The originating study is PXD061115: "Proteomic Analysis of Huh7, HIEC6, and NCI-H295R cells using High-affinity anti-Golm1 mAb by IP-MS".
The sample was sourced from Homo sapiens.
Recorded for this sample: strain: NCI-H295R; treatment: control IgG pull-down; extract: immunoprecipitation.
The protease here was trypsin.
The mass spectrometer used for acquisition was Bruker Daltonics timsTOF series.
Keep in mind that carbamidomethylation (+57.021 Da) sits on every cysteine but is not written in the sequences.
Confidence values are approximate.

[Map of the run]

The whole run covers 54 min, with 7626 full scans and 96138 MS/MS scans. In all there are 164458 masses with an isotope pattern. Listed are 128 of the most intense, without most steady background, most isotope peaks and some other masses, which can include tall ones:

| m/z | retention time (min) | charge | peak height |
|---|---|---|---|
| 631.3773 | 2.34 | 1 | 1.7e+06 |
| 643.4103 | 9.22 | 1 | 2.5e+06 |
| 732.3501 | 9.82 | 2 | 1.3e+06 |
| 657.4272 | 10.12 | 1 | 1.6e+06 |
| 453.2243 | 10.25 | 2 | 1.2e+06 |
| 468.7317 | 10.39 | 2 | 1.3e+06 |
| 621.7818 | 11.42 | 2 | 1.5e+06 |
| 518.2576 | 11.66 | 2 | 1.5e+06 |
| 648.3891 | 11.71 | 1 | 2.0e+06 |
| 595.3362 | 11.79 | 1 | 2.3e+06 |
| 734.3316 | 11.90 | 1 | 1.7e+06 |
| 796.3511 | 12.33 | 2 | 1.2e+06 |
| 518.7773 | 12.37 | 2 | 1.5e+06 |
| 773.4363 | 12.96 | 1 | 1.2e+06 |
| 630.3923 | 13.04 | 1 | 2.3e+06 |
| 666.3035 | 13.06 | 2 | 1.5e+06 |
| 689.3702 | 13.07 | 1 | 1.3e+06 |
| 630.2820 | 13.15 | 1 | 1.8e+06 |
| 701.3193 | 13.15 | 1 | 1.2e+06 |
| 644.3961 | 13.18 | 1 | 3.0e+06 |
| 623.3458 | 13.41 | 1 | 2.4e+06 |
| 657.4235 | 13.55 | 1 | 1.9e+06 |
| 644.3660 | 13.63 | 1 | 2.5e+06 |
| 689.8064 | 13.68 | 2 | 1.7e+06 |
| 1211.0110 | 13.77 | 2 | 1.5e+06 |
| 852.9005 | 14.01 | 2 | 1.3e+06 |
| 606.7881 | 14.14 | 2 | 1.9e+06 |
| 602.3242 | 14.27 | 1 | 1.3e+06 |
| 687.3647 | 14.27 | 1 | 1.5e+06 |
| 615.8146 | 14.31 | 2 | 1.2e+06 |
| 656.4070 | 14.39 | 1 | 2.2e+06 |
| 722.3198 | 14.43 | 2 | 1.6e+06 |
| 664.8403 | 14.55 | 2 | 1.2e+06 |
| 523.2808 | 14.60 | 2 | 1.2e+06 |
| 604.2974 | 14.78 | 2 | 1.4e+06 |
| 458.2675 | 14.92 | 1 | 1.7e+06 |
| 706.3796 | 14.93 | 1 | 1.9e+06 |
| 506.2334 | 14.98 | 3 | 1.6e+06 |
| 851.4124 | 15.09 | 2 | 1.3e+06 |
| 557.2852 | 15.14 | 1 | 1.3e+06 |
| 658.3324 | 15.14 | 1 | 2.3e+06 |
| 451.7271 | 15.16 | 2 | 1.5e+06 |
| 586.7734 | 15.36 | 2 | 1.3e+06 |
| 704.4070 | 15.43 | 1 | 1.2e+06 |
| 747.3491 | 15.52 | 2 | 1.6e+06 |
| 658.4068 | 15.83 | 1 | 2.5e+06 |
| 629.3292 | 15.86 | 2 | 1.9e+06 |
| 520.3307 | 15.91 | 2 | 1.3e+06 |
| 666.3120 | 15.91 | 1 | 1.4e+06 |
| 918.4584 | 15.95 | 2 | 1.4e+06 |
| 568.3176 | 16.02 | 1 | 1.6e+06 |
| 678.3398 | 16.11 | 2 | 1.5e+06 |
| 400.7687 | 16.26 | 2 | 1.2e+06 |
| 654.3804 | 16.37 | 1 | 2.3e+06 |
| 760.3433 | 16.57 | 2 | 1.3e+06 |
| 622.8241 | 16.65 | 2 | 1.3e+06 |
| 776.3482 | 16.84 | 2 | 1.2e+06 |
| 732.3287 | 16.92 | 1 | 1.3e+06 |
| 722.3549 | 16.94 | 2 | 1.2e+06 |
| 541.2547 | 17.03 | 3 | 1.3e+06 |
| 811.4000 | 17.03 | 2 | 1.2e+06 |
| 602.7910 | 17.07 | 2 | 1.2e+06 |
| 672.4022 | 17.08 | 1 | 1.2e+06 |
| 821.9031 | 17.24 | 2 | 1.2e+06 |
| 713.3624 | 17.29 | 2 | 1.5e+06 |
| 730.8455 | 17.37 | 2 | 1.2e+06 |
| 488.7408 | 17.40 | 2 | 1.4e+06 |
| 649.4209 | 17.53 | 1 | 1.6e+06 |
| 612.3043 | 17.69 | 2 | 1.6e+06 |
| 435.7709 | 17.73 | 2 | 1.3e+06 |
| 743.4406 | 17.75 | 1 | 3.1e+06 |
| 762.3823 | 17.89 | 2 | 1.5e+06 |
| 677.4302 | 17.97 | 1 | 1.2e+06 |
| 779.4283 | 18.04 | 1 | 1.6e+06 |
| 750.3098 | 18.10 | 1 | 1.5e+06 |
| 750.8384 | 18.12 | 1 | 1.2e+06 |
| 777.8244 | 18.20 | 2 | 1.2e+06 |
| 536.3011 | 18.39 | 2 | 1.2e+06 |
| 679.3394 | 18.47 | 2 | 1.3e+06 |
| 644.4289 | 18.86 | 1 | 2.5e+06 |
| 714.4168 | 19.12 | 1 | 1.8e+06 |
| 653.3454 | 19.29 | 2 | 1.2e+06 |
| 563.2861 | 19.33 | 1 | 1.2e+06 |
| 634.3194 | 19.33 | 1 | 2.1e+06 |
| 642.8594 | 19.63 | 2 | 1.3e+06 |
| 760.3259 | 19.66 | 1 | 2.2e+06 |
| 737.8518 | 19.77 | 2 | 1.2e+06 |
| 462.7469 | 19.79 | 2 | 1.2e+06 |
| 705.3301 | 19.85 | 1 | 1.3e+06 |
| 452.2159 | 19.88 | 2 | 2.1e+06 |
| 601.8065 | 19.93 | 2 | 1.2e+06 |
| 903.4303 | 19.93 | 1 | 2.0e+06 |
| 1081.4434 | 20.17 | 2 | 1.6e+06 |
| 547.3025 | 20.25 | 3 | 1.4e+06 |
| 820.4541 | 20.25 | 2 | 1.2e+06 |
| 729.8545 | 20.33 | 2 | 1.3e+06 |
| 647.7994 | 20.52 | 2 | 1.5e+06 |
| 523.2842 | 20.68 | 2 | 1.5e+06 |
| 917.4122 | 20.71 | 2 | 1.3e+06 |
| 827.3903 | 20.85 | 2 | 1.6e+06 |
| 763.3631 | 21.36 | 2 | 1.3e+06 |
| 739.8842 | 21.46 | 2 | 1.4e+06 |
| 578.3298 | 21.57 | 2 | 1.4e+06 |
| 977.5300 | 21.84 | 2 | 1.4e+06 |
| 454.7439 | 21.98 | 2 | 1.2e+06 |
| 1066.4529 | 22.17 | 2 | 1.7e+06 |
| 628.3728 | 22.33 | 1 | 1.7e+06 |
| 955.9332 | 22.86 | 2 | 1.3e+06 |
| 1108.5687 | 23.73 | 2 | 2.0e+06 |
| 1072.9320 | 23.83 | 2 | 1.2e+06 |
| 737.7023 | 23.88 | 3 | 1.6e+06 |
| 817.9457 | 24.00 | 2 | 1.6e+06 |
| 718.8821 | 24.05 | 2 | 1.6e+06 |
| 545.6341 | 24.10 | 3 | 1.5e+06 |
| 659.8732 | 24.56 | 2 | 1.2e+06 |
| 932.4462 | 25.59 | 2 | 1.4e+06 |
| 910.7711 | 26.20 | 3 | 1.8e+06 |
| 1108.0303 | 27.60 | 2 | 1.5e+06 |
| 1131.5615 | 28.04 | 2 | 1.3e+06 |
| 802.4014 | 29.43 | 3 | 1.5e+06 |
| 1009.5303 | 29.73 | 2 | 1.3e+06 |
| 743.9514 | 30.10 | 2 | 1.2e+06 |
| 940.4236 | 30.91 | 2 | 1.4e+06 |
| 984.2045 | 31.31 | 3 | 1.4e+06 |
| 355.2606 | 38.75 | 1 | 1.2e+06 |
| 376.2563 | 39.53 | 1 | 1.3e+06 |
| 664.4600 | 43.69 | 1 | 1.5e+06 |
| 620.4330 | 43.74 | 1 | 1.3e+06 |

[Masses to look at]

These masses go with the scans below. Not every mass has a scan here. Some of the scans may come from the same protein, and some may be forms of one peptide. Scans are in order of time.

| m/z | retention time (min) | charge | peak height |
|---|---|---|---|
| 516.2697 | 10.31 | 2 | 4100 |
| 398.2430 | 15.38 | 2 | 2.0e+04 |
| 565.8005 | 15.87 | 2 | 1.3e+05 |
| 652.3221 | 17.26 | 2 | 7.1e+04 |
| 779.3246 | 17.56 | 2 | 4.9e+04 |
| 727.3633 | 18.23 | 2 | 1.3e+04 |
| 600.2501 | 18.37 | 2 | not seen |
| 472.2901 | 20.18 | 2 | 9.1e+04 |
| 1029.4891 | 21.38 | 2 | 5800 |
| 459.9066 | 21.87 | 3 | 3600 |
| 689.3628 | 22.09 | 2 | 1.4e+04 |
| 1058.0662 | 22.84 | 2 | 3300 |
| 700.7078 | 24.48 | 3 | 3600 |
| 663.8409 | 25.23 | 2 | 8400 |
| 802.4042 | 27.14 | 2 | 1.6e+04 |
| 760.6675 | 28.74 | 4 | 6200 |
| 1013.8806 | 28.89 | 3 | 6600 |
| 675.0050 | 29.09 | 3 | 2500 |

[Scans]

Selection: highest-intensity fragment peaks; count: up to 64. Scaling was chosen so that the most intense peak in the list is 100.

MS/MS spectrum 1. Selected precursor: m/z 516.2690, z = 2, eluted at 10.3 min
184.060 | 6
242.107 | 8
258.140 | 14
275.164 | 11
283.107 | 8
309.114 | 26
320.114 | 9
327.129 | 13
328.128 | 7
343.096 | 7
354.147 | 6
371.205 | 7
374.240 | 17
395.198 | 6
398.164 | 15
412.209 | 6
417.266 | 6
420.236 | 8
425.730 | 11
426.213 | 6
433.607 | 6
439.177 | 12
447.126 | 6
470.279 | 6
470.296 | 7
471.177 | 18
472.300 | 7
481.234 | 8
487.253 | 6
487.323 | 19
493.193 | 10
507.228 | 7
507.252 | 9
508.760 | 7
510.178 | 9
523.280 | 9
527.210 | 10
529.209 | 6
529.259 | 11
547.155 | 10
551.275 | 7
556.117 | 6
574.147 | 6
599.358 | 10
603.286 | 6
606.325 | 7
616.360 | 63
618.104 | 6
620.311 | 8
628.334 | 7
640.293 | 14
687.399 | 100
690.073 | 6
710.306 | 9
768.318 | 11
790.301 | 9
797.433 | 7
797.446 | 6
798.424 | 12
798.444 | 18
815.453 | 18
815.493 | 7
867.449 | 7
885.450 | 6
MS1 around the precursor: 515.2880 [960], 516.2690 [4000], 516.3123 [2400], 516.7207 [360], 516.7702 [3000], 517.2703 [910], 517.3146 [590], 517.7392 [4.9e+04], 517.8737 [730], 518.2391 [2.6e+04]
Top candidate: ESQAELVQK [confident, 99%]
From: Leucine zipper putative tumor suppressor 2 (LZTS2, Q9BRK4)
Fragment matches:
184.060 | 6 <?>
242.107 | 8 <?>
258.140 | 14 <y2-NH3>
275.164 | 11 <y2>
283.107 | 8 <?>
309.114 | 26 <?>
320.114 | 9 <?>
327.129 | 13 <b3-H2O>
328.128 | 7 <?>
343.096 | 7 <?>
354.147 | 6 <?>
371.205 | 7 <?>
374.240 | 17 <y3>
395.198 | 6 <?>
398.164 | 15 <b4-H2O>
412.209 | 6 <?>
417.266 | 6 <?>
420.236 | 8 <?>
425.730 | 11 <?>
426.213 | 6 <?>
433.607 | 6 <?>
439.177 | 12 <?>
447.126 | 6 <?>
470.279 | 6 <?>
470.296 | 7 <y4-NH3>
471.177 | 18 <?>
472.300 | 7 <?>
481.234 | 8 <?>
487.253 | 6 <?>
487.323 | 19 <y4>
493.193 | 10 <?>
507.228 | 7 <?>
507.252 | 9 <?>
508.760 | 7 <?>
510.178 | 9 <?>
523.280 | 9 <?>
527.210 | 10 <b5-H2O>
529.209 | 6 <?>
529.259 | 11 <?>
547.155 | 10 <?>
551.275 | 7 <?>
556.117 | 6 <?>
574.147 | 6 <?>
599.358 | 10 <?>
603.286 | 6 <?>
606.325 | 7 <?>
616.360 | 63 <y5>
618.104 | 6 <?>
620.311 | 8 <?>
628.334 | 7 <?>
640.293 | 14 <b6-H2O>
687.399 | 100 <y6>
690.073 | 6 <?>
710.306 | 9 <?>
768.318 | 11 <?>
790.301 | 9 <?>
797.433 | 7 <?>
797.446 | 6 <y7-H2O>
798.424 | 12 <?>
798.444 | 18 <y7-NH3>
815.453 | 18 <y7>
815.493 | 7 <?>
867.449 | 7 <?>
885.450 | 6 <y8-NH3>

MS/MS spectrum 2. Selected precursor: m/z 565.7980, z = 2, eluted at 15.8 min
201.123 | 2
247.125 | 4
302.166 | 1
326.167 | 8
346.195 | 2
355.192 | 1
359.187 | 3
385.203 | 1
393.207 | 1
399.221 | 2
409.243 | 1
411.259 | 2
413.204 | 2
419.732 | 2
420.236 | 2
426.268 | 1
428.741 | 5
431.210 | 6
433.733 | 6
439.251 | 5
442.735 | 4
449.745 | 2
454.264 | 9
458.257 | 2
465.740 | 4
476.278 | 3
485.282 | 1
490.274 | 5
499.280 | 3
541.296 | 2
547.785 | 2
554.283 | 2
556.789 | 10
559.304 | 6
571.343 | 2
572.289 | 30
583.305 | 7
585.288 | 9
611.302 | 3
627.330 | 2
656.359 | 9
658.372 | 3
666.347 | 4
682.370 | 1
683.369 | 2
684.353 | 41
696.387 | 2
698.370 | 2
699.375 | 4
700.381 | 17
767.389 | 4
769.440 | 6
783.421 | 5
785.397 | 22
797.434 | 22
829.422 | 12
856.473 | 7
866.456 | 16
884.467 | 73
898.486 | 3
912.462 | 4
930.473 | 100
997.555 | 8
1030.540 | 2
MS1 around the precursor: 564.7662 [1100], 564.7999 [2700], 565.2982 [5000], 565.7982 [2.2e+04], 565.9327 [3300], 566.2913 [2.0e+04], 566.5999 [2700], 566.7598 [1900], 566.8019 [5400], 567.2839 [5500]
Top candidate: LSEELAIQLD [possible, 50%]; alternatively none of these [possible, 50%]
From: Golgin subfamily A member 4 (GOLGA4, Q13439), if the peptide is right
Fragment matches:
201.123 | 2 <b2>
247.125 | 4 <y2>
302.166 | 1 <a3>
326.167 | 8 <?>
346.195 | 2 <?>
355.192 | 1 <?>
359.187 | 3 <?>
385.203 | 1 <?>
393.207 | 1 <?>
399.221 | 2 <?>
409.243 | 1 <?>
411.259 | 2 <?>
413.204 | 2 <?>
419.732 | 2 <?>
420.236 | 2 <?>
426.268 | 1 <int. LAIQ>
428.741 | 5 <?>
431.210 | 6 <?>
433.733 | 6 <?>
439.251 | 5 <?>
442.735 | 4 <?>
449.745 | 2 <?>
454.264 | 9 <?>
458.257 | 2 <?>
465.740 | 4 <?>
476.278 | 3 <?>
485.282 | 1 <?>
490.274 | 5 <?>
499.280 | 3 <?>
541.296 | 2 <y5-H2O>
547.785 | 2 <?>
554.283 | 2 <b5-H2O>
556.789 | 10 <precursor-H2O++>
559.304 | 6 <y5>
571.343 | 2 <?>
572.289 | 30 <b5>
583.305 | 7 <?>
585.288 | 9 <?>
611.302 | 3 <?>
627.330 | 2 <?>
656.359 | 9 <?>
658.372 | 3 <?>
666.347 | 4 <?>
682.370 | 1 <?>
683.369 | 2 <?>
684.353 | 41 <?>
696.387 | 2 <?>
698.370 | 2 <?>
699.375 | 4 <?>
700.381 | 17 <?>
767.389 | 4 <?>
769.440 | 6 <?>
783.421 | 5 <y7-H2O>
785.397 | 22 <?>
797.434 | 22 <?>
829.422 | 12 <?>
856.473 | 7 <a8>
866.456 | 16 <b8-H2O>
884.467 | 73 <b8>
898.486 | 3 <?>
912.462 | 4 <y8-H2O>
930.473 | 100 <y8>
997.555 | 8 <b9>
1030.540 | 2 <?>

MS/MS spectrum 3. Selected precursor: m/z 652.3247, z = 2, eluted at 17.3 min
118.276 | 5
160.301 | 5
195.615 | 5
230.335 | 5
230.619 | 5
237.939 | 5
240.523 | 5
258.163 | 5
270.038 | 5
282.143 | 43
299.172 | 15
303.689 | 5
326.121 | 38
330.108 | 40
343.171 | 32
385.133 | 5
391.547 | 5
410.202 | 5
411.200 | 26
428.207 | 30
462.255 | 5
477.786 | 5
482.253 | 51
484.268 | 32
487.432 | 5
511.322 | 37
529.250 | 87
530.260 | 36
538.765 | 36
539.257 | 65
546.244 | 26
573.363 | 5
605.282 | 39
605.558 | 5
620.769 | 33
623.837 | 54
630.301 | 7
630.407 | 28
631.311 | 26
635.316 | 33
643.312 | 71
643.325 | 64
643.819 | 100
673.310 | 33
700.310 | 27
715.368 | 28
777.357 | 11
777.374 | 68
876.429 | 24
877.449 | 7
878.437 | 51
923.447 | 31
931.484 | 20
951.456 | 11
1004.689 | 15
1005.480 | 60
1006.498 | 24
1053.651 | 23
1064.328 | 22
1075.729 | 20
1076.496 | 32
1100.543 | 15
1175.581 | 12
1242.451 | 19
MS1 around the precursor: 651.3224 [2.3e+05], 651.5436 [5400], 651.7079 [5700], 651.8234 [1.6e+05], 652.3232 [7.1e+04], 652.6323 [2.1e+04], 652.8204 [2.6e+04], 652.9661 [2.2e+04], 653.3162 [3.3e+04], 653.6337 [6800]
Top candidate: QVAEVFTGHMGK [confident, 99%]
From: ATP synthase F(1) complex subunit beta, mitochondrial (ATP5F1B, P06576)
Fragment matches:
118.276 | 5 <?>
160.301 | 5 <?>
195.615 | 5 <?>
230.335 | 5 <?>
230.619 | 5 <?>
237.939 | 5 <?>
240.523 | 5 <?>
258.163 | 5 <?>
270.038 | 5 <?>
282.143 | 43 <b3-NH3>
299.172 | 15 <b3>
303.689 | 5 <?>
326.121 | 38 <?>
330.108 | 40 <?>
343.171 | 32 <?>
385.133 | 5 <?>
391.547 | 5 <?>
410.202 | 5 <b4-H2O>
411.200 | 26 <?>
428.207 | 30 <b4>
462.255 | 5 <?>
477.786 | 5 <?>
482.253 | 51 <?>
484.268 | 32 <?>
487.432 | 5 <?>
511.322 | 37 <?>
529.250 | 87 <y5>
530.260 | 36 <y10-NH3++>
538.765 | 36 <y10++>
539.257 | 65 <?>
546.244 | 26 <?>
573.363 | 5 <?>
605.282 | 39 <?>
605.558 | 5 <?>
620.769 | 33 <?>
623.837 | 54 <?>
630.301 | 7 <y6>
630.407 | 28 <?>
631.311 | 26 <?>
635.316 | 33 <?>
643.312 | 71 <?>
643.325 | 64 <precursor-H2O++>
643.819 | 100 <precursor-NH3++>
673.310 | 33 <?>
700.310 | 27 <?>
715.368 | 28 <?>
777.357 | 11 <?>
777.374 | 68 <y7>
876.429 | 24 <y8>
877.449 | 7 <?>
878.437 | 51 <?>
923.447 | 31 <?>
931.484 | 20 <?>
951.456 | 11 <b9-H2O>
1004.689 | 15 <?>
1005.480 | 60 <y9>
1006.498 | 24 <?>
1053.651 | 23 <?>
1064.328 | 22 <?>
1075.729 | 20 <?>
1076.496 | 32 <?>
1100.543 | 15 <?>
1175.581 | 12 <y11>
1242.451 | 19 <?>

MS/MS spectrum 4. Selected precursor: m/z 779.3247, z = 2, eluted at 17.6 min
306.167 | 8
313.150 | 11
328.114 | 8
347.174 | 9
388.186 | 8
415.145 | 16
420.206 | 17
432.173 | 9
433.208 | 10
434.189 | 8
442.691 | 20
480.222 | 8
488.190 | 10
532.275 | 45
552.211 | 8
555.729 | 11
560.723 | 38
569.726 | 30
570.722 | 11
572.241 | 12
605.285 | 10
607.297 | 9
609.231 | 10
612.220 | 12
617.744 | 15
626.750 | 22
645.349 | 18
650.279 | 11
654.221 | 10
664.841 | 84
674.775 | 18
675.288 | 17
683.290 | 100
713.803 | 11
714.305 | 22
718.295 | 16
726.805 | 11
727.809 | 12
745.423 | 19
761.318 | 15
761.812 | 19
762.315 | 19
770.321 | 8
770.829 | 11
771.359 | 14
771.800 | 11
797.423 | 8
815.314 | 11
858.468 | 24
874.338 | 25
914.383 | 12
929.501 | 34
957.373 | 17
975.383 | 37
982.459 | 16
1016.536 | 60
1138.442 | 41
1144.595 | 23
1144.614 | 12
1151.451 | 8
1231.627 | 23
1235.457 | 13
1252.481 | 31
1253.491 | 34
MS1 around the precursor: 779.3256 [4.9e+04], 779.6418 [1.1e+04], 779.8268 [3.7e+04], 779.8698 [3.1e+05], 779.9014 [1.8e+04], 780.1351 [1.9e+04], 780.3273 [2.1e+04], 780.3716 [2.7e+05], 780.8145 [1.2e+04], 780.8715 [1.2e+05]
Top candidate: TPQNSADCTYNLSS [probable, 90%]
Fragment matches:
306.167 | 8 <y3>
313.150 | 11 <?>
328.114 | 8 <?>
347.174 | 9 <?>
388.186 | 8 <?>
415.145 | 16 <?>
420.206 | 17 <y4>
432.173 | 9 <?>
433.208 | 10 <?>
434.189 | 8 <?>
442.691 | 20 <?>
480.222 | 8 <?>
488.190 | 10 <?>
532.275 | 45 <?>
552.211 | 8 <?>
555.729 | 11 <?>
560.723 | 38 <?>
569.726 | 30 <?>
570.722 | 11 <?>
572.241 | 12 <?>
605.285 | 10 <?>
607.297 | 9 <?>
609.231 | 10 <?>
612.220 | 12 <?>
617.744 | 15 <?>
626.750 | 22 <?>
645.349 | 18 <?>
650.279 | 11 <?>
654.221 | 10 <?>
664.841 | 84 <?>
674.775 | 18 <?>
675.288 | 17 <?>
683.290 | 100 <?>
713.803 | 11 <?>
714.305 | 22 <b7>
718.295 | 16 <?>
726.805 | 11 <?>
727.809 | 12 <?>
745.423 | 19 <?>
761.318 | 15 <?>
761.812 | 19 <?>
762.315 | 19 <?>
770.321 | 8 <precursor-H2O++>
770.829 | 11 <precursor-NH3++>
771.359 | 14 <?>
771.800 | 11 <?>
797.423 | 8 <?>
815.314 | 11 <?>
858.468 | 24 <?>
874.338 | 25 <b8>
914.383 | 12 <?>
929.501 | 34 <?>
957.373 | 17 <b9-H2O>
975.383 | 37 <b9>
982.459 | 16 <?>
1016.536 | 60 <?>
1138.442 | 41 <b10>
1144.595 | 23 <?>
1144.614 | 12 <?>
1151.451 | 8 <?>
1231.627 | 23 <?>
1235.457 | 13 <b11-NH3>
1252.481 | 31 <b11>
1253.491 | 34 <b11 isotope>

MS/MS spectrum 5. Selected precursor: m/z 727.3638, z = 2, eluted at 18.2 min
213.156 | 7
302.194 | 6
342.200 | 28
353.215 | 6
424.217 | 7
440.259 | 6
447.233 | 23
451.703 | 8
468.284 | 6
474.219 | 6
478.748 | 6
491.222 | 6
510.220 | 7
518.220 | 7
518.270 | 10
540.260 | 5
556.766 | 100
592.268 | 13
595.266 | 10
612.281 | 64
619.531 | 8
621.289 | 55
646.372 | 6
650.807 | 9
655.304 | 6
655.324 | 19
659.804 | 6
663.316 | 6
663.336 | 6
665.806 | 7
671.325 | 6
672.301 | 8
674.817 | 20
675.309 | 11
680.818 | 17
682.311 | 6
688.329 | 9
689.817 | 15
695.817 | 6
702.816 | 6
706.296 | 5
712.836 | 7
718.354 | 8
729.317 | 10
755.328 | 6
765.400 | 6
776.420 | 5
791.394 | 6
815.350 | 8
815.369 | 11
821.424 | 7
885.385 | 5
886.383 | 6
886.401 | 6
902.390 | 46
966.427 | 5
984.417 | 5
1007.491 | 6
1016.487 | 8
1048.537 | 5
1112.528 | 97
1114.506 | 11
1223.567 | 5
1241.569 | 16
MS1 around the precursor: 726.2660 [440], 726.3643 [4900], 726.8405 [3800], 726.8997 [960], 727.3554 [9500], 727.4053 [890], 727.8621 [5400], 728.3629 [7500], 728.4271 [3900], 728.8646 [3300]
Top candidate: LVEPISCHAWNK [confident, 99%]
From: Actin-related protein 2/3 complex subunit 1B (ARPC1B, O15143)
Fragment matches:
213.156 | 7 <b2>
302.194 | 6 <?>
342.200 | 28 <b3>
353.215 | 6 <?>
424.217 | 7 <?>
440.259 | 6 <?>
447.233 | 23 <y3>
451.703 | 8 <y7++>
468.284 | 6 <?>
474.219 | 6 <?>
478.748 | 6 <?>
491.222 | 6 <?>
510.220 | 7 <?>
518.220 | 7 <?>
518.270 | 10 <y4>
540.260 | 5 <?>
556.766 | 100 <y9++>
592.268 | 13 <?>
595.266 | 10 <int. PISCH>
612.281 | 64 <y10-H2O++>
619.531 | 8 <?>
621.289 | 55 <y10++>
646.372 | 6 <?>
650.807 | 9 <?>
655.304 | 6 <?>
655.324 | 19 <y5>
659.804 | 6 <?>
663.316 | 6 <?>
663.336 | 6 <?>
665.806 | 7 <?>
671.325 | 6 <?>
672.301 | 8 <?>
674.817 | 20 <?>
675.309 | 11 <?>
680.818 | 17 <?>
682.311 | 6 <?>
688.329 | 9 <?>
689.817 | 15 <?>
695.817 | 6 <?>
702.816 | 6 <?>
706.296 | 5 <?>
712.836 | 7 <?>
718.354 | 8 <precursor-H2O++>
729.317 | 10 <?>
755.328 | 6 <?>
765.400 | 6 <?>
776.420 | 5 <?>
791.394 | 6 <?>
815.350 | 8 <?>
815.369 | 11 <y6>
821.424 | 7 <?>
885.385 | 5 <?>
886.383 | 6 <?>
886.401 | 6 <?>
902.390 | 46 <y7>
966.427 | 5 <?>
984.417 | 5 <?>
1007.491 | 6 <b9>
1016.487 | 8 <?>
1048.537 | 5 <?>
1112.528 | 97 <y9>
1114.506 | 11 <?>
1223.567 | 5 <y10-H2O>
1241.569 | 16 <y10>

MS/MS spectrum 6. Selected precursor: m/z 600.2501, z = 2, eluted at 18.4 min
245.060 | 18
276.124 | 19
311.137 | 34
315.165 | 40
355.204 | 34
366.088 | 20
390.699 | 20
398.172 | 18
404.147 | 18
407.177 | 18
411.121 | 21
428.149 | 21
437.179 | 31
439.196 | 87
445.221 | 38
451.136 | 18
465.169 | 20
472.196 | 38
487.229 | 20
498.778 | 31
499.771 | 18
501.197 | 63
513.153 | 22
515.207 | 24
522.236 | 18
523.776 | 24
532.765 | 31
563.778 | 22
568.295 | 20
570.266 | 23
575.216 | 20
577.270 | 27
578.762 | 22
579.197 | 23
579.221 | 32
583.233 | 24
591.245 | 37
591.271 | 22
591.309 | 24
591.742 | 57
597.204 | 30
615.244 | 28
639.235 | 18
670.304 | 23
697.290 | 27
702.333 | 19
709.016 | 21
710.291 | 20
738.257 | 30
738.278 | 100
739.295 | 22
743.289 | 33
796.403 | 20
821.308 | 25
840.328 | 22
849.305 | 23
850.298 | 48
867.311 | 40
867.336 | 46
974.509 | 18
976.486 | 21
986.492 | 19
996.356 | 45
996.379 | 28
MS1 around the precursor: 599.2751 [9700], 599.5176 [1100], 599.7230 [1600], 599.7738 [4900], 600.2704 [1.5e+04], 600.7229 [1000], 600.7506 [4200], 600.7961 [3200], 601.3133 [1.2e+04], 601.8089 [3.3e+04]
Top candidate: YFQFQEEGK with an aluminium ion in place of three protons (+23.958 Da); the site is not settled [likely, 80%]; alternatively none of these [unlikely, 20%]
From: Actin-related protein 2/3 complex subunit 2 (ARPC2, O15144), if the peptide is right
Fragment matches:
245.060 | 18 <?>
276.124 | 19 <?>
311.137 | 34 <b2>
315.165 | 40 <y3-H2O>
355.204 | 34 <?>
366.088 | 20 <?>
390.699 | 20 <?>
398.172 | 18 <?>
404.147 | 18 <?>
407.177 | 18 <?>
411.121 | 21 <?>
428.149 | 21 <?>
437.179 | 31 <?>
439.196 | 87 <b3>
445.221 | 38 <?>
451.136 | 18 <?>
465.169 | 20 <?>
472.196 | 38 <?>
487.229 | 20 <?>
498.778 | 31 <?>
499.771 | 18 <?>
501.197 | 63 <?>
513.153 | 22 <?>
515.207 | 24 <?>
522.236 | 18 <?>
523.776 | 24 <?>
532.765 | 31 <?>
563.778 | 22 <?>
568.295 | 20 <?>
570.266 | 23 <?>
575.216 | 20 <?>
577.270 | 27 <?>
578.762 | 22 <?>
579.197 | 23 <?>
579.221 | 32 <?>
583.233 | 24 <?>
591.245 | 37 <precursor-H2O++>
591.271 | 22 <?>
591.309 | 24 <?>
591.742 | 57 <precursor-NH3++>
597.204 | 30 <y5-NH3>
615.244 | 28 <?>
639.235 | 18 <?>
670.304 | 23 <?>
697.290 | 27 <b5-NH3>
702.333 | 19 <?>
709.016 | 21 <?>
710.291 | 20 <?>
738.257 | 30 <?>
738.278 | 100 <?>
739.295 | 22 <?>
743.289 | 33 <y6-H2O>
796.403 | 20 <?>
821.308 | 25 <?>
840.328 | 22 <?>
849.305 | 23 <b6-H2O>
850.298 | 48 <b6-NH3>
867.311 | 40 <?>
867.336 | 46 <b6>
974.509 | 18 <?>
976.486 | 21 <?>
986.492 | 19 <?>
996.356 | 45 <?>
996.379 | 28 <b7>

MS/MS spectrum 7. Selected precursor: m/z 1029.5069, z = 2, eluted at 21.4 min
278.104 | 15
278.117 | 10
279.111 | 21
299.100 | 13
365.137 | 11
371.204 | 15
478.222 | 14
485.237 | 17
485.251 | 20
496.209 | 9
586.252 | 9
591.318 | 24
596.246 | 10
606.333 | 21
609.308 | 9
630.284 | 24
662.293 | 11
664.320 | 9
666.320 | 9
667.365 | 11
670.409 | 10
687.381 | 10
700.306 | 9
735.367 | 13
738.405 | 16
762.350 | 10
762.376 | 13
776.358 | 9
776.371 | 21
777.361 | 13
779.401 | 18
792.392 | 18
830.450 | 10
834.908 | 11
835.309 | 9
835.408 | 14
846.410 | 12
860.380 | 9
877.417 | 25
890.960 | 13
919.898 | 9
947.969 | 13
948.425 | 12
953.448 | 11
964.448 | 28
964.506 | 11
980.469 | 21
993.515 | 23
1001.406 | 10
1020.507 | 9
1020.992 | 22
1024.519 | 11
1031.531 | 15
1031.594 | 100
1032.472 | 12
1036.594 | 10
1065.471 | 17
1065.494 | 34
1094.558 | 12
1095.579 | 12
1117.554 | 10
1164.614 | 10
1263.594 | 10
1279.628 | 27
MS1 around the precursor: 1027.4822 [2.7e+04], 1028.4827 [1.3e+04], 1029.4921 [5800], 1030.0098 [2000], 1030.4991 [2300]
Top candidate: YNLSSTLTLTSTQYNSHK [confident, 99%]
Fragment matches:
278.104 | 15 <?>
278.117 | 10 <b2>
279.111 | 21 <?>
299.100 | 13 <?>
365.137 | 11 <?>
371.204 | 15 <y3>
478.222 | 14 <b4>
485.237 | 17 <?>
485.251 | 20 <y4>
496.209 | 9 <?>
586.252 | 9 <?>
591.318 | 24 <?>
596.246 | 10 <?>
606.333 | 21 <?>
609.308 | 9 <?>
630.284 | 24 <?>
662.293 | 11 <?>
664.320 | 9 <?>
666.320 | 9 <b6>
667.365 | 11 <?>
670.409 | 10 <?>
687.381 | 10 <?>
700.306 | 9 <?>
735.367 | 13 <?>
738.405 | 16 <?>
762.350 | 10 <?>
762.376 | 13 <b7-NH3>
776.358 | 9 <?>
776.371 | 21 <y6>
777.361 | 13 <?>
779.401 | 18 <b7>
792.392 | 18 <?>
830.450 | 10 <?>
834.908 | 11 <?>
835.309 | 9 <?>
835.408 | 14 <?>
846.410 | 12 <?>
860.380 | 9 <y7-NH3>
877.417 | 25 <y7>
890.960 | 13 <y16++>
919.898 | 9 <?>
947.969 | 13 <y17++>
948.425 | 12 <?>
953.448 | 11 <?>
964.448 | 28 <y8>
964.506 | 11 <?>
980.469 | 21 <?>
993.515 | 23 <b9>
1001.406 | 10 <?>
1020.507 | 9 <precursor-H2O++>
1020.992 | 22 <precursor-NH3++>
1024.519 | 11 <?>
1031.531 | 15 <?>
1031.594 | 100 <?>
1032.472 | 12 <?>
1036.594 | 10 <?>
1065.471 | 17 <?>
1065.494 | 34 <y9>
1094.558 | 12 <b10>
1095.579 | 12 <?>
1117.554 | 10 <?>
1164.614 | 10 <?>
1263.594 | 10 <?>
1279.628 | 27 <y11>

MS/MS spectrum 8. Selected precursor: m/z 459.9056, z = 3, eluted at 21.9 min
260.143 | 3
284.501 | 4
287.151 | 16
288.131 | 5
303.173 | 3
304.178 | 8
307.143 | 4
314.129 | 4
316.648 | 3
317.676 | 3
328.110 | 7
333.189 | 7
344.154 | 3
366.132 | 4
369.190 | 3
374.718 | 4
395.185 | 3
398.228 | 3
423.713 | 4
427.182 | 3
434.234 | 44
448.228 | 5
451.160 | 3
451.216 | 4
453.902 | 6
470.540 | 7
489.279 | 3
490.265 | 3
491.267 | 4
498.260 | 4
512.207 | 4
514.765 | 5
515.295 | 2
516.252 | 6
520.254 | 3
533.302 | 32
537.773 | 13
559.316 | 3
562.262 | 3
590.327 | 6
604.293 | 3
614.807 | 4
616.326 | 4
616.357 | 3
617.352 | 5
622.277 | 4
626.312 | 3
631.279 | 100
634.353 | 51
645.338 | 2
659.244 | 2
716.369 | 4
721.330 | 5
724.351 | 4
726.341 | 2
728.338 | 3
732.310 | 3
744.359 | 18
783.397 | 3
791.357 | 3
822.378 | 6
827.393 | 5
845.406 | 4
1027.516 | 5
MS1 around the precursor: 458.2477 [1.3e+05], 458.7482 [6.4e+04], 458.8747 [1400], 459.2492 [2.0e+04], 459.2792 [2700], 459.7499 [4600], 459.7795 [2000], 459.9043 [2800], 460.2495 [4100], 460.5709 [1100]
Top candidate: FRPDDITVTWK [confident, 99%]
Fragment matches:
260.143 | 3 <?>
284.501 | 4 <?>
287.151 | 16 <b2-NH3>
288.131 | 5 <int. TW>
303.173 | 3 <?>
304.178 | 8 <b2>
307.143 | 4 <b5-H2O++>
314.129 | 4 <?>
316.648 | 3 <?>
317.676 | 3 <y5++>
328.110 | 7 <int. PDD>
333.189 | 7 <y2>
344.154 | 3 <?>
366.132 | 4 <?>
369.190 | 3 <?>
374.718 | 4 <?>
395.185 | 3 <?>
398.228 | 3 <?>
423.713 | 4 <?>
427.182 | 3 <?>
434.234 | 44 <y3>
448.228 | 5 <?>
451.160 | 3 <?>
451.216 | 4 <?>
453.902 | 6 <precursor-H2O+++>
470.540 | 7 <?>
489.279 | 3 <?>
490.265 | 3 <?>
491.267 | 4 <?>
498.260 | 4 <?>
512.207 | 4 <?>
514.765 | 5 <?>
515.295 | 2 <y4-H2O>
516.252 | 6 <b4>
520.254 | 3 <?>
533.302 | 32 <y4>
537.773 | 13 <y9++>
559.316 | 3 <?>
562.262 | 3 <?>
590.327 | 6 <?>
604.293 | 3 <?>
614.807 | 4 <?>
616.326 | 4 <?>
616.357 | 3 <?>
617.352 | 5 <?>
622.277 | 4 <?>
626.312 | 3 <?>
631.279 | 100 <b5>
634.353 | 51 <y5>
645.338 | 2 <?>
659.244 | 2 <?>
716.369 | 4 <a6>
721.330 | 5 <?>
724.351 | 4 <?>
726.341 | 2 <b6-H2O>
728.338 | 3 <?>
732.310 | 3 <?>
744.359 | 18 <b6>
783.397 | 3 <?>
791.357 | 3 <?>
822.378 | 6 <?>
827.393 | 5 <b7-H2O>
845.406 | 4 <b7>
1027.516 | 5 <b9-H2O>

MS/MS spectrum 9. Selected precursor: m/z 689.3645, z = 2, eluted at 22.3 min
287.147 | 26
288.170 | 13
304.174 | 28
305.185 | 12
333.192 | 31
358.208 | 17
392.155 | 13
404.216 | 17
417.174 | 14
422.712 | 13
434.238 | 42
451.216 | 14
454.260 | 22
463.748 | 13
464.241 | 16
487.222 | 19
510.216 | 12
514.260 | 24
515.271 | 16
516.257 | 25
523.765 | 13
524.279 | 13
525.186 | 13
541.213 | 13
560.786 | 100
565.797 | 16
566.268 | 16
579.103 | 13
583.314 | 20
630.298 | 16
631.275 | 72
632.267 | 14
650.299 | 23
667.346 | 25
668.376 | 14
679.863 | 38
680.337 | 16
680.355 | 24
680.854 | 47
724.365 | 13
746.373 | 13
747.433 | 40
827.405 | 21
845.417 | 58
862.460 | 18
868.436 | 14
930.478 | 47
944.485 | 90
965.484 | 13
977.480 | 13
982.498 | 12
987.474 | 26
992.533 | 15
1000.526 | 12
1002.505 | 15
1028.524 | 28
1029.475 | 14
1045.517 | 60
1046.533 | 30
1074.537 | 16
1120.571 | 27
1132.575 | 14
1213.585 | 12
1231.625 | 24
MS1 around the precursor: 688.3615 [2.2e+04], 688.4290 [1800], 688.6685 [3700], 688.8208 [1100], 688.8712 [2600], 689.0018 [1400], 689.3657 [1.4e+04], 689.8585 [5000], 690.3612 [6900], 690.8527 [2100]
The same neutral mass as scan 8, at another charge and at about the same time. Shared peaks include that scan's b2, b4, b5, b7, y2 and y3.
Top candidate: FRPDDITVTWK [probable, 90%]
Fragment matches:
287.147 | 26 <b2-NH3>
288.170 | 13 <?>
304.174 | 28 <b2>
305.185 | 12 <?>
333.192 | 31 <y2>
358.208 | 17 <?>
392.155 | 13 <?>
404.216 | 17 <?>
417.174 | 14 <?>
422.712 | 13 <?>
434.238 | 42 <y3>
451.216 | 14 <?>
454.260 | 22 <?>
463.748 | 13 <b8-H2O++>
464.241 | 16 <?>
487.222 | 19 <?>
510.216 | 12 <?>
514.260 | 24 <b9-H2O++>
515.271 | 16 <?>
516.257 | 25 <b4>
523.765 | 13 <?>
524.279 | 13 <?>
525.186 | 13 <?>
541.213 | 13 <?>
560.786 | 100 <?>
565.797 | 16 <?>
566.268 | 16 <?>
579.103 | 13 <?>
583.314 | 20 <?>
630.298 | 16 <?>
631.275 | 72 <b5>
632.267 | 14 <?>
650.299 | 23 <?>
667.346 | 25 <?>
668.376 | 14 <?>
679.863 | 38 <?>
680.337 | 16 <?>
680.355 | 24 <precursor-H2O++>
680.854 | 47 <precursor-NH3++>
724.365 | 13 <?>
746.373 | 13 <?>
747.433 | 40 <y6>
827.405 | 21 <b7-H2O>
845.417 | 58 <b7>
862.460 | 18 <y7>
868.436 | 14 <?>
930.478 | 47 <?>
944.485 | 90 <b8>
965.484 | 13 <?>
977.480 | 13 <y8>
982.498 | 12 <?>
987.474 | 26 <?>
992.533 | 15 <?>
1000.526 | 12 <?>
1002.505 | 15 <?>
1028.524 | 28 <b9-NH3>
1029.475 | 14 <?>
1045.517 | 60 <b9>
1046.533 | 30 <?>
1074.537 | 16 <y9>
1120.571 | 27 <?>
1132.575 | 14 <?>
1213.585 | 12 <b10-H2O>
1231.625 | 24 <b10>

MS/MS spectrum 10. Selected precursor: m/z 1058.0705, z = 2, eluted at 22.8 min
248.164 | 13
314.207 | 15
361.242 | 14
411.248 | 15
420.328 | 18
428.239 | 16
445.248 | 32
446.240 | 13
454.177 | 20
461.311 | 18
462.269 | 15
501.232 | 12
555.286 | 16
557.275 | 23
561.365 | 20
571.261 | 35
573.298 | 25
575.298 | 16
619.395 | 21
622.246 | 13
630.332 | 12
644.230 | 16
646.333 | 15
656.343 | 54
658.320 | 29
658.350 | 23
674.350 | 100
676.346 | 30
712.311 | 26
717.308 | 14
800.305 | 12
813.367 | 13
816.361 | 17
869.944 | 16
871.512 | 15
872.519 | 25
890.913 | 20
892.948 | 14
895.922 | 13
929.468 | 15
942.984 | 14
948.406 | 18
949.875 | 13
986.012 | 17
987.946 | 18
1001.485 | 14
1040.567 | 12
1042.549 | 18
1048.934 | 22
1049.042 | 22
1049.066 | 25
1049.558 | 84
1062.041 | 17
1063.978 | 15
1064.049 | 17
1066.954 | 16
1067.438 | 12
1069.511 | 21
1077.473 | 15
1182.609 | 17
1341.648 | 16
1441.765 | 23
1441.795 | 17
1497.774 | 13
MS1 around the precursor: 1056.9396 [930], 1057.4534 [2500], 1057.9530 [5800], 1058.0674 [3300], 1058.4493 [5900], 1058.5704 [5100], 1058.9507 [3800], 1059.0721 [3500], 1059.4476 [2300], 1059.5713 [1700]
Top candidate: IVMTQTPASVSEPVGGTVTIK [possible, 55%]; alternatively none of these [possible, 45%]
Fragment matches:
248.164 | 13 <?>
314.207 | 15 <int. VTI>
361.242 | 14 <y3>
411.248 | 15 <?>
420.328 | 18 <?>
428.239 | 16 <?>
445.248 | 32 <b4>
446.240 | 13 <?>
454.177 | 20 <?>
461.311 | 18 <?>
462.269 | 15 <?>
501.232 | 12 <?>
555.286 | 16 <b5-H2O>
557.275 | 23 <?>
561.365 | 20 <y5>
571.261 | 35 <?>
573.298 | 25 <b5>
575.298 | 16 <?>
619.395 | 21 <?>
622.246 | 13 <?>
630.332 | 12 <?>
644.230 | 16 <?>
646.333 | 15 <?>
656.343 | 54 <b6-H2O>
658.320 | 29 <?>
658.350 | 23 <?>
674.350 | 100 <b6>
676.346 | 30 <?>
712.311 | 26 <?>
717.308 | 14 <?>
800.305 | 12 <?>
813.367 | 13 <?>
816.361 | 17 <?>
869.944 | 16 <?>
871.512 | 15 <y9>
872.519 | 25 <?>
890.913 | 20 <?>
892.948 | 14 <?>
895.922 | 13 <?>
929.468 | 15 <b9>
942.984 | 14 <y19-H2O++>
948.406 | 18 <?>
949.875 | 13 <?>
986.012 | 17 <?>
987.946 | 18 <?>
1001.485 | 14 <?>
1040.567 | 12 <?>
1042.549 | 18 <?>
1048.934 | 22 <?>
1049.042 | 22 <?>
1049.066 | 25 <precursor-H2O++>
1049.558 | 84 <precursor-NH3++>
1062.041 | 17 <?>
1063.978 | 15 <?>
1064.049 | 17 <?>
1066.954 | 16 <?>
1067.438 | 12 <?>
1069.511 | 21 <?>
1077.473 | 15 <?>
1182.609 | 17 <?>
1341.648 | 16 <b13>
1441.765 | 23 <?>
1441.795 | 17 <y15>
1497.774 | 13 <b15>

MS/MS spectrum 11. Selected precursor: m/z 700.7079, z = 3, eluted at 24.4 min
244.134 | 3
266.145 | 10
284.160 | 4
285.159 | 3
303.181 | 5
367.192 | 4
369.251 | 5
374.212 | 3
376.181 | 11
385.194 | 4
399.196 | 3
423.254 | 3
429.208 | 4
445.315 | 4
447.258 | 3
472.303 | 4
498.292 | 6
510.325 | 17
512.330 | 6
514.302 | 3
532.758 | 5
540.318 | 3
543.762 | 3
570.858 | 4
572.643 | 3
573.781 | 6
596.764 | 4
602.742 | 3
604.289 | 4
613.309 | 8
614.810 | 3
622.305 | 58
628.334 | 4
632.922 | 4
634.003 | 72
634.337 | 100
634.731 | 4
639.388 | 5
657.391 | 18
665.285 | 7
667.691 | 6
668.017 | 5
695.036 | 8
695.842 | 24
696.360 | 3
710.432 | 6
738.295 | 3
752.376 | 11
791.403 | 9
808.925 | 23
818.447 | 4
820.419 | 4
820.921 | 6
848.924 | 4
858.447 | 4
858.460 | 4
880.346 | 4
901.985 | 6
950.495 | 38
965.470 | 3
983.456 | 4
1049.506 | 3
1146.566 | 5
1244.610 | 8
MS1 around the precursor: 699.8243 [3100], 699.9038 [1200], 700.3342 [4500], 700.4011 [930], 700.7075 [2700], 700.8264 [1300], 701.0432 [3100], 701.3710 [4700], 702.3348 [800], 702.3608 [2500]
Top candidate: VTPSVILFPPSSEELKDNK [confident, 99%]
Fragment matches:
244.134 | 3 <?>
266.145 | 10 <?>
284.160 | 4 <int. PSV>
285.159 | 3 <?>
303.181 | 5 <?>
367.192 | 4 <b4-H2O>
369.251 | 5 <?>
374.212 | 3 <?>
376.181 | 11 <y3>
385.194 | 4 <?>
399.196 | 3 <?>
423.254 | 3 <?>
429.208 | 4 <int. FPPS>
445.315 | 4 <?>
447.258 | 3 <?>
472.303 | 4 <?>
498.292 | 6 <?>
510.325 | 17 <int. PSVIL>
512.330 | 6 <?>
514.302 | 3 <?>
532.758 | 5 <?>
540.318 | 3 <?>
543.762 | 3 <?>
570.858 | 4 <?>
572.643 | 3 <?>
573.781 | 6 <y10++>
596.764 | 4 <?>
602.742 | 3 <?>
604.289 | 4 <?>
613.309 | 8 <y11-H2O++>
614.810 | 3 <?>
622.305 | 58 <y11++>
628.334 | 4 <?>
632.922 | 4 <?>
634.003 | 72 <y17+++>
634.337 | 100 <y17+++ isotope>
634.731 | 4 <?>
639.388 | 5 <?>
657.391 | 18 <int. PSVILF>
665.285 | 7 <?>
667.691 | 6 <?>
668.017 | 5 <?>
695.036 | 8 <precursor-NH3+++>
695.842 | 24 <y12++>
696.360 | 3 <?>
710.432 | 6 <b7>
738.295 | 3 <?>
752.376 | 11 <y13++>
791.403 | 9 <?>
808.925 | 23 <y14++>
818.447 | 4 <?>
820.419 | 4 <?>
820.921 | 6 <?>
848.924 | 4 <?>
858.447 | 4 <?>
858.460 | 4 <y15++>
880.346 | 4 <?>
901.985 | 6 <y16++>
950.495 | 38 <y17++>
965.470 | 3 <?>
983.456 | 4 <?>
1049.506 | 3 <y9>
1146.566 | 5 <y10>
1244.610 | 8 <?>

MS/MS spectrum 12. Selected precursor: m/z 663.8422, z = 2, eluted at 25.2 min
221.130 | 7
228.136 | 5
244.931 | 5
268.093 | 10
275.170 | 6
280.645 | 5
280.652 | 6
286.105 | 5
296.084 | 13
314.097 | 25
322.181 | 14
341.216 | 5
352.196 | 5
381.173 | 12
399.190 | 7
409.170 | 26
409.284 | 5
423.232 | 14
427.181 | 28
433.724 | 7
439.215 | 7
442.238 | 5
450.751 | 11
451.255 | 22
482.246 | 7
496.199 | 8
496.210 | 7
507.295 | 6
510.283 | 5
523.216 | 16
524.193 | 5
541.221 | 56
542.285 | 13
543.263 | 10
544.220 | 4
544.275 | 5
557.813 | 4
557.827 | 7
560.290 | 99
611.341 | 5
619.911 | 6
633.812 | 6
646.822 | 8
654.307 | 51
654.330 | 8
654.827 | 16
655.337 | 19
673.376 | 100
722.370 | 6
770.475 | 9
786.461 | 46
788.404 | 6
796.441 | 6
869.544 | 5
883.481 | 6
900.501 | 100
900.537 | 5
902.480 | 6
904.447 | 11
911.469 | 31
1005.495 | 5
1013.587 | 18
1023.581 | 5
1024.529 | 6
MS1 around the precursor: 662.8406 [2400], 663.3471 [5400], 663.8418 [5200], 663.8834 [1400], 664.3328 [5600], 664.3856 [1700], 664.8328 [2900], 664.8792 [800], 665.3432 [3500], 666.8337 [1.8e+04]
Top candidate: DN[Ammonia-loss]TINLIHTFR [likely, 75%]; alternatively none of these [unlikely, 25%]
From: Actin-related protein 2/3 complex subunit 2 (ARPC2, O15144), if the peptide is right
Fragment matches:
221.130 | 7 <?>
228.136 | 5 <int. IN>
244.931 | 5 <?>
268.093 | 10 <?>
275.170 | 6 <?>
280.645 | 5 <?>
280.652 | 6 <?>
286.105 | 5 <a3>
296.084 | 13 <b3-H2O>
314.097 | 25 <b3>
322.181 | 14 <?>
341.216 | 5 <int. INL>
352.196 | 5 <int. IHT>
381.173 | 12 <?>
399.190 | 7 <?>
409.170 | 26 <b4-H2O>
409.284 | 5 <?>
423.232 | 14 <y3>
427.181 | 28 <b4>
433.724 | 7 <?>
439.215 | 7 <?>
442.238 | 5 <y7-NH3++>
450.751 | 11 <y7++>
451.255 | 22 <?>
482.246 | 7 <?>
496.199 | 8 <?>
496.210 | 7 <?>
507.295 | 6 <y8++>
510.283 | 5 <?>
523.216 | 16 <b5-H2O>
524.193 | 5 <b5-NH3>
541.221 | 56 <b5>
542.285 | 13 <y4-H2O>
543.263 | 10 <y4-NH3>
544.220 | 4 <?>
544.275 | 5 <?>
557.813 | 4 <?>
557.827 | 7 <y9++>
560.290 | 99 <y4>
611.341 | 5 <?>
619.911 | 6 <?>
633.812 | 6 <?>
646.822 | 8 <?>
654.307 | 51 <b6>
654.330 | 8 <?>
654.827 | 16 <precursor-H2O++>
655.337 | 19 <precursor-NH3++>
673.376 | 100 <y5>
722.370 | 6 <?>
770.475 | 9 <?>
786.461 | 46 <y6>
788.404 | 6 <?>
796.441 | 6 <?>
869.544 | 5 <?>
883.481 | 6 <y7-NH3>
900.501 | 100 <y7>
900.537 | 5 <?>
902.480 | 6 <?>
904.447 | 11 <b8>
911.469 | 31 <?>
1005.495 | 5 <b9>
1013.587 | 18 <y8>
1023.581 | 5 <?>
1024.529 | 6 <?>

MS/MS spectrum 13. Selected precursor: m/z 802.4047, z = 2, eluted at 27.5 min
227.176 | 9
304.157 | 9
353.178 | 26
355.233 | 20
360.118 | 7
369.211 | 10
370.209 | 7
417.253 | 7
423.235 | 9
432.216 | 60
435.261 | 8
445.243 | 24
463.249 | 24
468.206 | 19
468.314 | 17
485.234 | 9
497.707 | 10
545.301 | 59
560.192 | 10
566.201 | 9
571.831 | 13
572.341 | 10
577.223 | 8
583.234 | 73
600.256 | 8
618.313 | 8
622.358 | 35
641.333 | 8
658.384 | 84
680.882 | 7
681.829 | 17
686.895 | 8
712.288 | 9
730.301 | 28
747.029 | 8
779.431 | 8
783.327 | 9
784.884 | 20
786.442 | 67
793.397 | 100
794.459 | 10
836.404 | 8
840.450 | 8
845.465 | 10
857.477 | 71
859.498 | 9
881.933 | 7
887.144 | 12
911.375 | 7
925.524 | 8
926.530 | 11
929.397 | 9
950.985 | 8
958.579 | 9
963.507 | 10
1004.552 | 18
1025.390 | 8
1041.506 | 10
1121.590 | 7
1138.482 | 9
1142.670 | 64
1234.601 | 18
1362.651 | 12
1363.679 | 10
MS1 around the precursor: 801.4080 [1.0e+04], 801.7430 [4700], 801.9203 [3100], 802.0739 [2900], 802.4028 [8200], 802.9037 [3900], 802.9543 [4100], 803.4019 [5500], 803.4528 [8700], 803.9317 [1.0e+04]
Top candidate: QLQDDFAQLLQER [confident, 99%]
From: Leucine zipper putative tumor suppressor 2 (LZTS2, Q9BRK4)
Fragment matches:
227.176 | 9 <int. LL>
304.157 | 9 <y2>
353.178 | 26 <b3-NH3>
355.233 | 20 <?>
360.118 | 7 <?>
369.211 | 10 <?>
370.209 | 7 <b3>
417.253 | 7 <?>
423.235 | 9 <?>
432.216 | 60 <y3>
435.261 | 8 <?>
445.243 | 24 <?>
463.249 | 24 <?>
468.206 | 19 <b4-NH3>
468.314 | 17 <?>
485.234 | 9 <b4>
497.707 | 10 <?>
545.301 | 59 <y4>
560.192 | 10 <?>
566.201 | 9 <?>
571.831 | 13 <?>
572.341 | 10 <?>
577.223 | 8 <?>
583.234 | 73 <b5-NH3>
600.256 | 8 <b5>
618.313 | 8 <?>
622.358 | 35 <?>
641.333 | 8 <?>
658.384 | 84 <y5>
680.882 | 7 <?>
681.829 | 17 <y11++>
686.895 | 8 <?>
712.288 | 9 <?>
730.301 | 28 <b6-NH3>
747.029 | 8 <?>
779.431 | 8 <?>
783.327 | 9 <?>
784.884 | 20 <?>
786.442 | 67 <y6>
793.397 | 100 <precursor-H2O++>
794.459 | 10 <?>
836.404 | 8 <?>
840.450 | 8 <y7-NH3>
845.465 | 10 <?>
857.477 | 71 <y7>
859.498 | 9 <?>
881.933 | 7 <?>
887.144 | 12 <?>
911.375 | 7 <?>
925.524 | 8 <?>
926.530 | 11 <?>
929.397 | 9 <b8-NH3>
950.985 | 8 <?>
958.579 | 9 <?>
963.507 | 10 <?>
1004.552 | 18 <y8>
1025.390 | 8 <?>
1041.506 | 10 <b9-H2O>
1121.590 | 7 <?>
1138.482 | 9 <?>
1142.670 | 64 <?>
1234.601 | 18 <y10>
1362.651 | 12 <y11>
1363.679 | 10 <?>
Probable second peptide in the scan: GIIAILDDACM[Oxidation]NVGK (2+), giving 355.233 [b4], 468.314 [b5], 1025.390 [y9], 1138.482 [y10]

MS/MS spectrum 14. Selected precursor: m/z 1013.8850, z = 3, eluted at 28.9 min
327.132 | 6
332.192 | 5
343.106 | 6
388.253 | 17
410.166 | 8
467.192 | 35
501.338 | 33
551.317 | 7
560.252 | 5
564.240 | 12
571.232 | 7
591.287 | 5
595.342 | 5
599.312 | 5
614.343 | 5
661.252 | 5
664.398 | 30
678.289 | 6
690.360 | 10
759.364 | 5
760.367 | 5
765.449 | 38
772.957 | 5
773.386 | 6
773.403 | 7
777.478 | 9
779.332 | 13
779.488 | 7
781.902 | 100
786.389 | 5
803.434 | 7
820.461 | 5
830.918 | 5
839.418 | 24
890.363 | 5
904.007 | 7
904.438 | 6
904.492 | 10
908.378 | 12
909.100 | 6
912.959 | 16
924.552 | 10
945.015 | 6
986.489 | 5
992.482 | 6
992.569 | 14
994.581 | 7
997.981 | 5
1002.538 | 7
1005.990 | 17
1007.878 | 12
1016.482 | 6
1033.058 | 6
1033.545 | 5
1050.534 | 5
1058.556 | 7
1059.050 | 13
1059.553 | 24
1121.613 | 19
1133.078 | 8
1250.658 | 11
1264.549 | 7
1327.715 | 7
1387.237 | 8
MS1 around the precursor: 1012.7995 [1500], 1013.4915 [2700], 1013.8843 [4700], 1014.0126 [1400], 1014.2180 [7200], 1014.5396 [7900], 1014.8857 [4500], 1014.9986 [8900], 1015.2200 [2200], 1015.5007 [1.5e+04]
Top candidate: PVAPSVLLFPPSKEELTTGTATIVCVANK [probable, 90%]
Fragment matches:
327.132 | 6 <?>
332.192 | 5 <y3>
343.106 | 6 <?>
388.253 | 17 <?>
410.166 | 8 <?>
467.192 | 35 <?>
501.338 | 33 <?>
551.317 | 7 <b6>
560.252 | 5 <?>
564.240 | 12 <?>
571.232 | 7 <?>
591.287 | 5 <y5>
595.342 | 5 <?>
599.312 | 5 <?>
614.343 | 5 <?>
661.252 | 5 <?>
664.398 | 30 <b7>
678.289 | 6 <?>
690.360 | 10 <y6>
759.364 | 5 <?>
760.367 | 5 <?>
765.449 | 38 <?>
772.957 | 5 <?>
773.386 | 6 <?>
773.403 | 7 <?>
777.478 | 9 <b8>
779.332 | 13 <?>
779.488 | 7 <?>
781.902 | 100 <?>
786.389 | 5 <?>
803.434 | 7 <y7>
820.461 | 5 <?>
830.918 | 5 <?>
839.418 | 24 <?>
890.363 | 5 <?>
904.007 | 7 <?>
904.438 | 6 <?>
904.492 | 10 <y8>
908.378 | 12 <?>
909.100 | 6 <?>
912.959 | 16 <?>
924.552 | 10 <b9>
945.015 | 6 <b18-H2O++>
986.489 | 5 <?>
992.482 | 6 <?>
992.569 | 14 <?>
994.581 | 7 <?>
997.981 | 5 <?>
1002.538 | 7 <?>
1005.990 | 17 <?>
1007.878 | 12 <precursor-H2O+++>
1016.482 | 6 <?>
1033.058 | 6 <b20++>
1033.545 | 5 <?>
1050.534 | 5 <?>
1058.556 | 7 <y20++>
1059.050 | 13 <y20++ isotope>
1059.553 | 24 <y10-NH3>
1121.613 | 19 <?>
1133.078 | 8 <?>
1250.658 | 11 <?>
1264.549 | 7 <?>
1327.715 | 7 <?>
1387.237 | 8 <?>

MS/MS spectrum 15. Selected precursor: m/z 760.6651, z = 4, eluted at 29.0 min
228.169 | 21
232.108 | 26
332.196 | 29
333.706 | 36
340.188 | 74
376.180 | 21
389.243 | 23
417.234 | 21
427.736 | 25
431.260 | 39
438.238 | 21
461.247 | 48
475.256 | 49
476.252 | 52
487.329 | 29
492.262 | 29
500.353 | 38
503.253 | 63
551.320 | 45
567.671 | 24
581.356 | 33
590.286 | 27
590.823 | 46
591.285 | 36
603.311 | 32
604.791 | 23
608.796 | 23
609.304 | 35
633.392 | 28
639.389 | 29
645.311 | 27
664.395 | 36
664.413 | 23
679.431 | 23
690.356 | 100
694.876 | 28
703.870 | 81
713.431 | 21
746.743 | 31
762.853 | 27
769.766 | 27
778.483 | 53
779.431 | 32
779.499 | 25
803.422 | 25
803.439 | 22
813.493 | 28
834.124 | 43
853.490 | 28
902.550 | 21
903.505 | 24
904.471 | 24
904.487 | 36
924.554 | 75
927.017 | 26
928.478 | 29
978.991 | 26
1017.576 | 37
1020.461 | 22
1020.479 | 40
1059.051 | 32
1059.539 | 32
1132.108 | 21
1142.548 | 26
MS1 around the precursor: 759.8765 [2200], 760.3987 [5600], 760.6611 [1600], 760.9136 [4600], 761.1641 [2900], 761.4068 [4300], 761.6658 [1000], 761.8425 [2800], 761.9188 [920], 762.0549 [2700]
The same neutral mass as scan 14, in a different charge state and at about the same time. The peaks in common include that scan's b6, b7, b9, y3, y5, y6, y7 and y8.
Top candidate: PVAPSVLLFPPSKEELTTGTATIVCVANK [probable, 90%]
Fragment matches:
228.169 | 21 <?>
232.108 | 26 <?>
332.196 | 29 <y3>
333.706 | 36 <?>
340.188 | 74 <?>
376.180 | 21 <?>
389.243 | 23 <?>
417.234 | 21 <?>
427.736 | 25 <?>
431.260 | 39 <y4>
438.238 | 21 <?>
461.247 | 48 <?>
475.256 | 49 <?>
476.252 | 52 <?>
487.329 | 29 <?>
492.262 | 29 <?>
500.353 | 38 <?>
503.253 | 63 <?>
551.320 | 45 <b6>
567.671 | 24 <?>
581.356 | 33 <?>
590.286 | 27 <?>
590.823 | 46 <?>
591.285 | 36 <y5>
603.311 | 32 <?>
604.791 | 23 <?>
608.796 | 23 <?>
609.304 | 35 <y12-NH3++>
633.392 | 28 <?>
639.389 | 29 <?>
645.311 | 27 <?>
664.395 | 36 <b7>
664.413 | 23 <?>
679.431 | 23 <?>
690.356 | 100 <y6>
694.876 | 28 <?>
703.870 | 81 <?>
713.431 | 21 <?>
746.743 | 31 <?>
762.853 | 27 <?>
769.766 | 27 <?>
778.483 | 53 <?>
779.431 | 32 <?>
779.499 | 25 <?>
803.422 | 25 <?>
803.439 | 22 <y7>
813.493 | 28 <?>
834.124 | 43 <?>
853.490 | 28 <?>
902.550 | 21 <?>
903.505 | 24 <b17++>
904.471 | 24 <?>
904.487 | 36 <y8>
924.554 | 75 <b9>
927.017 | 26 <?>
928.478 | 29 <?>
978.991 | 26 <?>
1017.576 | 37 <?>
1020.461 | 22 <?>
1020.479 | 40 <?>
1059.051 | 32 <?>
1059.539 | 32 <y10-NH3>
1132.108 | 21 <y21++>
1142.548 | 26 <?>

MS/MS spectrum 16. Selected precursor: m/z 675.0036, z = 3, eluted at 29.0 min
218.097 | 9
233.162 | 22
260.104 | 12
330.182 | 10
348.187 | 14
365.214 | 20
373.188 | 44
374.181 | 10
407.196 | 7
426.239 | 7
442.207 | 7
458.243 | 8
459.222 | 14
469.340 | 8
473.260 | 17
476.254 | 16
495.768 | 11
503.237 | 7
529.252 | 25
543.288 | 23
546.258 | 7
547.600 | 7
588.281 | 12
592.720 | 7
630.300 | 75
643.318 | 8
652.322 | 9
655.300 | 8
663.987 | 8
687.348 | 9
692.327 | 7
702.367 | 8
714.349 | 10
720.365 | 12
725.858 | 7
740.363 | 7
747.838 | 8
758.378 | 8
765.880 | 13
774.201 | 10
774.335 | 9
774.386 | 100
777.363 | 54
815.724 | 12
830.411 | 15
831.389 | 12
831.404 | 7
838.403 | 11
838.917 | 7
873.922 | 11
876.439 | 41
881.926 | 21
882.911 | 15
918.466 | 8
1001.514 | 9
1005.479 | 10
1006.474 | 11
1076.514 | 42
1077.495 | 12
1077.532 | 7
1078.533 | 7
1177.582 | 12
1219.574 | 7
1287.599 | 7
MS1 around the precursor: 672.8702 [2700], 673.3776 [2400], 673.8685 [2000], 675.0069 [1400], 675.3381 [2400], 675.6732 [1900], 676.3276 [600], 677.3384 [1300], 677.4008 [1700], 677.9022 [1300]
Compared with scan 3, this peptide measures about 719.35 Da heavier. The peaks in common include that scan's y5, y6, y7, y8 and y9.
Top candidate: FLSQPFQVAEVFTGHMGK [confident, 99%]
From: ATP synthase F(1) complex subunit beta, mitochondrial (ATP5F1B, P06576)
Fragment matches:
218.097 | 9 <?>
233.162 | 22 <a2>
260.104 | 12 <?>
330.182 | 10 <b3-H2O>
348.187 | 14 <b3>
365.214 | 20 <?>
373.188 | 44 <?>
374.181 | 10 <?>
407.196 | 7 <?>
426.239 | 7 <?>
442.207 | 7 <?>
458.243 | 8 <b4-H2O>
459.222 | 14 <b4-NH3>
469.340 | 8 <?>
473.260 | 17 <?>
476.254 | 16 <b4>
495.768 | 11 <?>
503.237 | 7 <y9++>
529.252 | 25 <y5>
543.288 | 23 <int. PFQVA>
546.258 | 7 <?>
547.600 | 7 <?>
588.281 | 12 <?>
592.720 | 7 <?>
630.300 | 75 <y6>
643.318 | 8 <y12-H2O++>
652.322 | 9 <y12++>
655.300 | 8 <?>
663.987 | 8 <?>
687.348 | 9 <?>
692.327 | 7 <?>
702.367 | 8 <b6-H2O>
714.349 | 10 <?>
720.365 | 12 <b6>
725.858 | 7 <y13++>
740.363 | 7 <?>
747.838 | 8 <?>
758.378 | 8 <?>
765.880 | 13 <y14-NH3++>
774.201 | 10 <?>
774.335 | 9 <?>
774.386 | 100 <y14++>
777.363 | 54 <y7>
815.724 | 12 <?>
830.411 | 15 <b7-H2O>
831.389 | 12 <?>
831.404 | 7 <b7-NH3>
838.403 | 11 <y15++>
838.917 | 7 <?>
873.922 | 11 <?>
876.439 | 41 <y8>
881.926 | 21 <y16++>
882.911 | 15 <?>
918.466 | 8 <?>
1001.514 | 9 <b9-NH3>
1005.479 | 10 <y9>
1006.474 | 11 <y9 isotope>
1076.514 | 42 <y10>
1077.495 | 12 <?>
1077.532 | 7 <?>
1078.533 | 7 <?>
1177.582 | 12 <?>
1219.574 | 7 <?>
1287.599 | 7 <?>

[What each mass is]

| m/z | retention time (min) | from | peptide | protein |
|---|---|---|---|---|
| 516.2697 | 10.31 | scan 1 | ESQAELVQK | LZTS2 |
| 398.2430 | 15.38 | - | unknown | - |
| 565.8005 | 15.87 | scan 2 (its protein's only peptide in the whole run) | LSEELAIQLD (only a guess) | GOLGA4, if the peptide is right (rests on one peptide) |
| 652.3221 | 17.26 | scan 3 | QVAEVFTGHMGK | ATP5F1B |
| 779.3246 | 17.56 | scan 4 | TPQNSADCTYNLSS | - |
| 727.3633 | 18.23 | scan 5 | LVEPISCHAWNK | ARPC1B |
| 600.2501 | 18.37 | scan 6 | YFQFQEEGK and an aluminium ion in place of three protons (+23.958 Da), position not fixed by the fragments (uncertain) | ARPC2, if the peptide is right |
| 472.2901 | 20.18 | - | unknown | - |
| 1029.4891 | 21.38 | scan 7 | YNLSSTLTLTSTQYNSHK | - |
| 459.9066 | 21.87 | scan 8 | FRPDDITVTWK | - |
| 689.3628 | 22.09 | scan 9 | FRPDDITVTWK | - |
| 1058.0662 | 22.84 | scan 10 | IVMTQTPASVSEPVGGTVTIK (uncertain) | - |
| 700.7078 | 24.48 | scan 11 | VTPSVILFPPSSEELKDNK | - |
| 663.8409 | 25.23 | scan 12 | DN[Ammonia-loss]TINLIHTFR (uncertain) | ARPC2, if the peptide is right |
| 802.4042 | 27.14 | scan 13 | QLQDDFAQLLQER | LZTS2 |
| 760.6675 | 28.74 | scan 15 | PVAPSVLLFPPSKEELTTGTATIVCVANK | - |
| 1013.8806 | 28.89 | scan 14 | PVAPSVLLFPPSKEELTTGTATIVCVANK | - |
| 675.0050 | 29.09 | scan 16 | FLSQPFQVAEVFTGHMGK | ATP5F1B |

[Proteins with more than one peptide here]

- Scans 1 and 13: 2 peptides of Leucine zipper putative tumor suppressor 2 (LZTS2, Q9BRK4). These scans cover residues 403-415 and 459-467 of its 669 residues.
- Scans 3 and 16: 2 peptides of ATP synthase F(1) complex subunit beta, mitochondrial (ATP5F1B, P06576). These scans cover residues 463-480 of its 529 residues.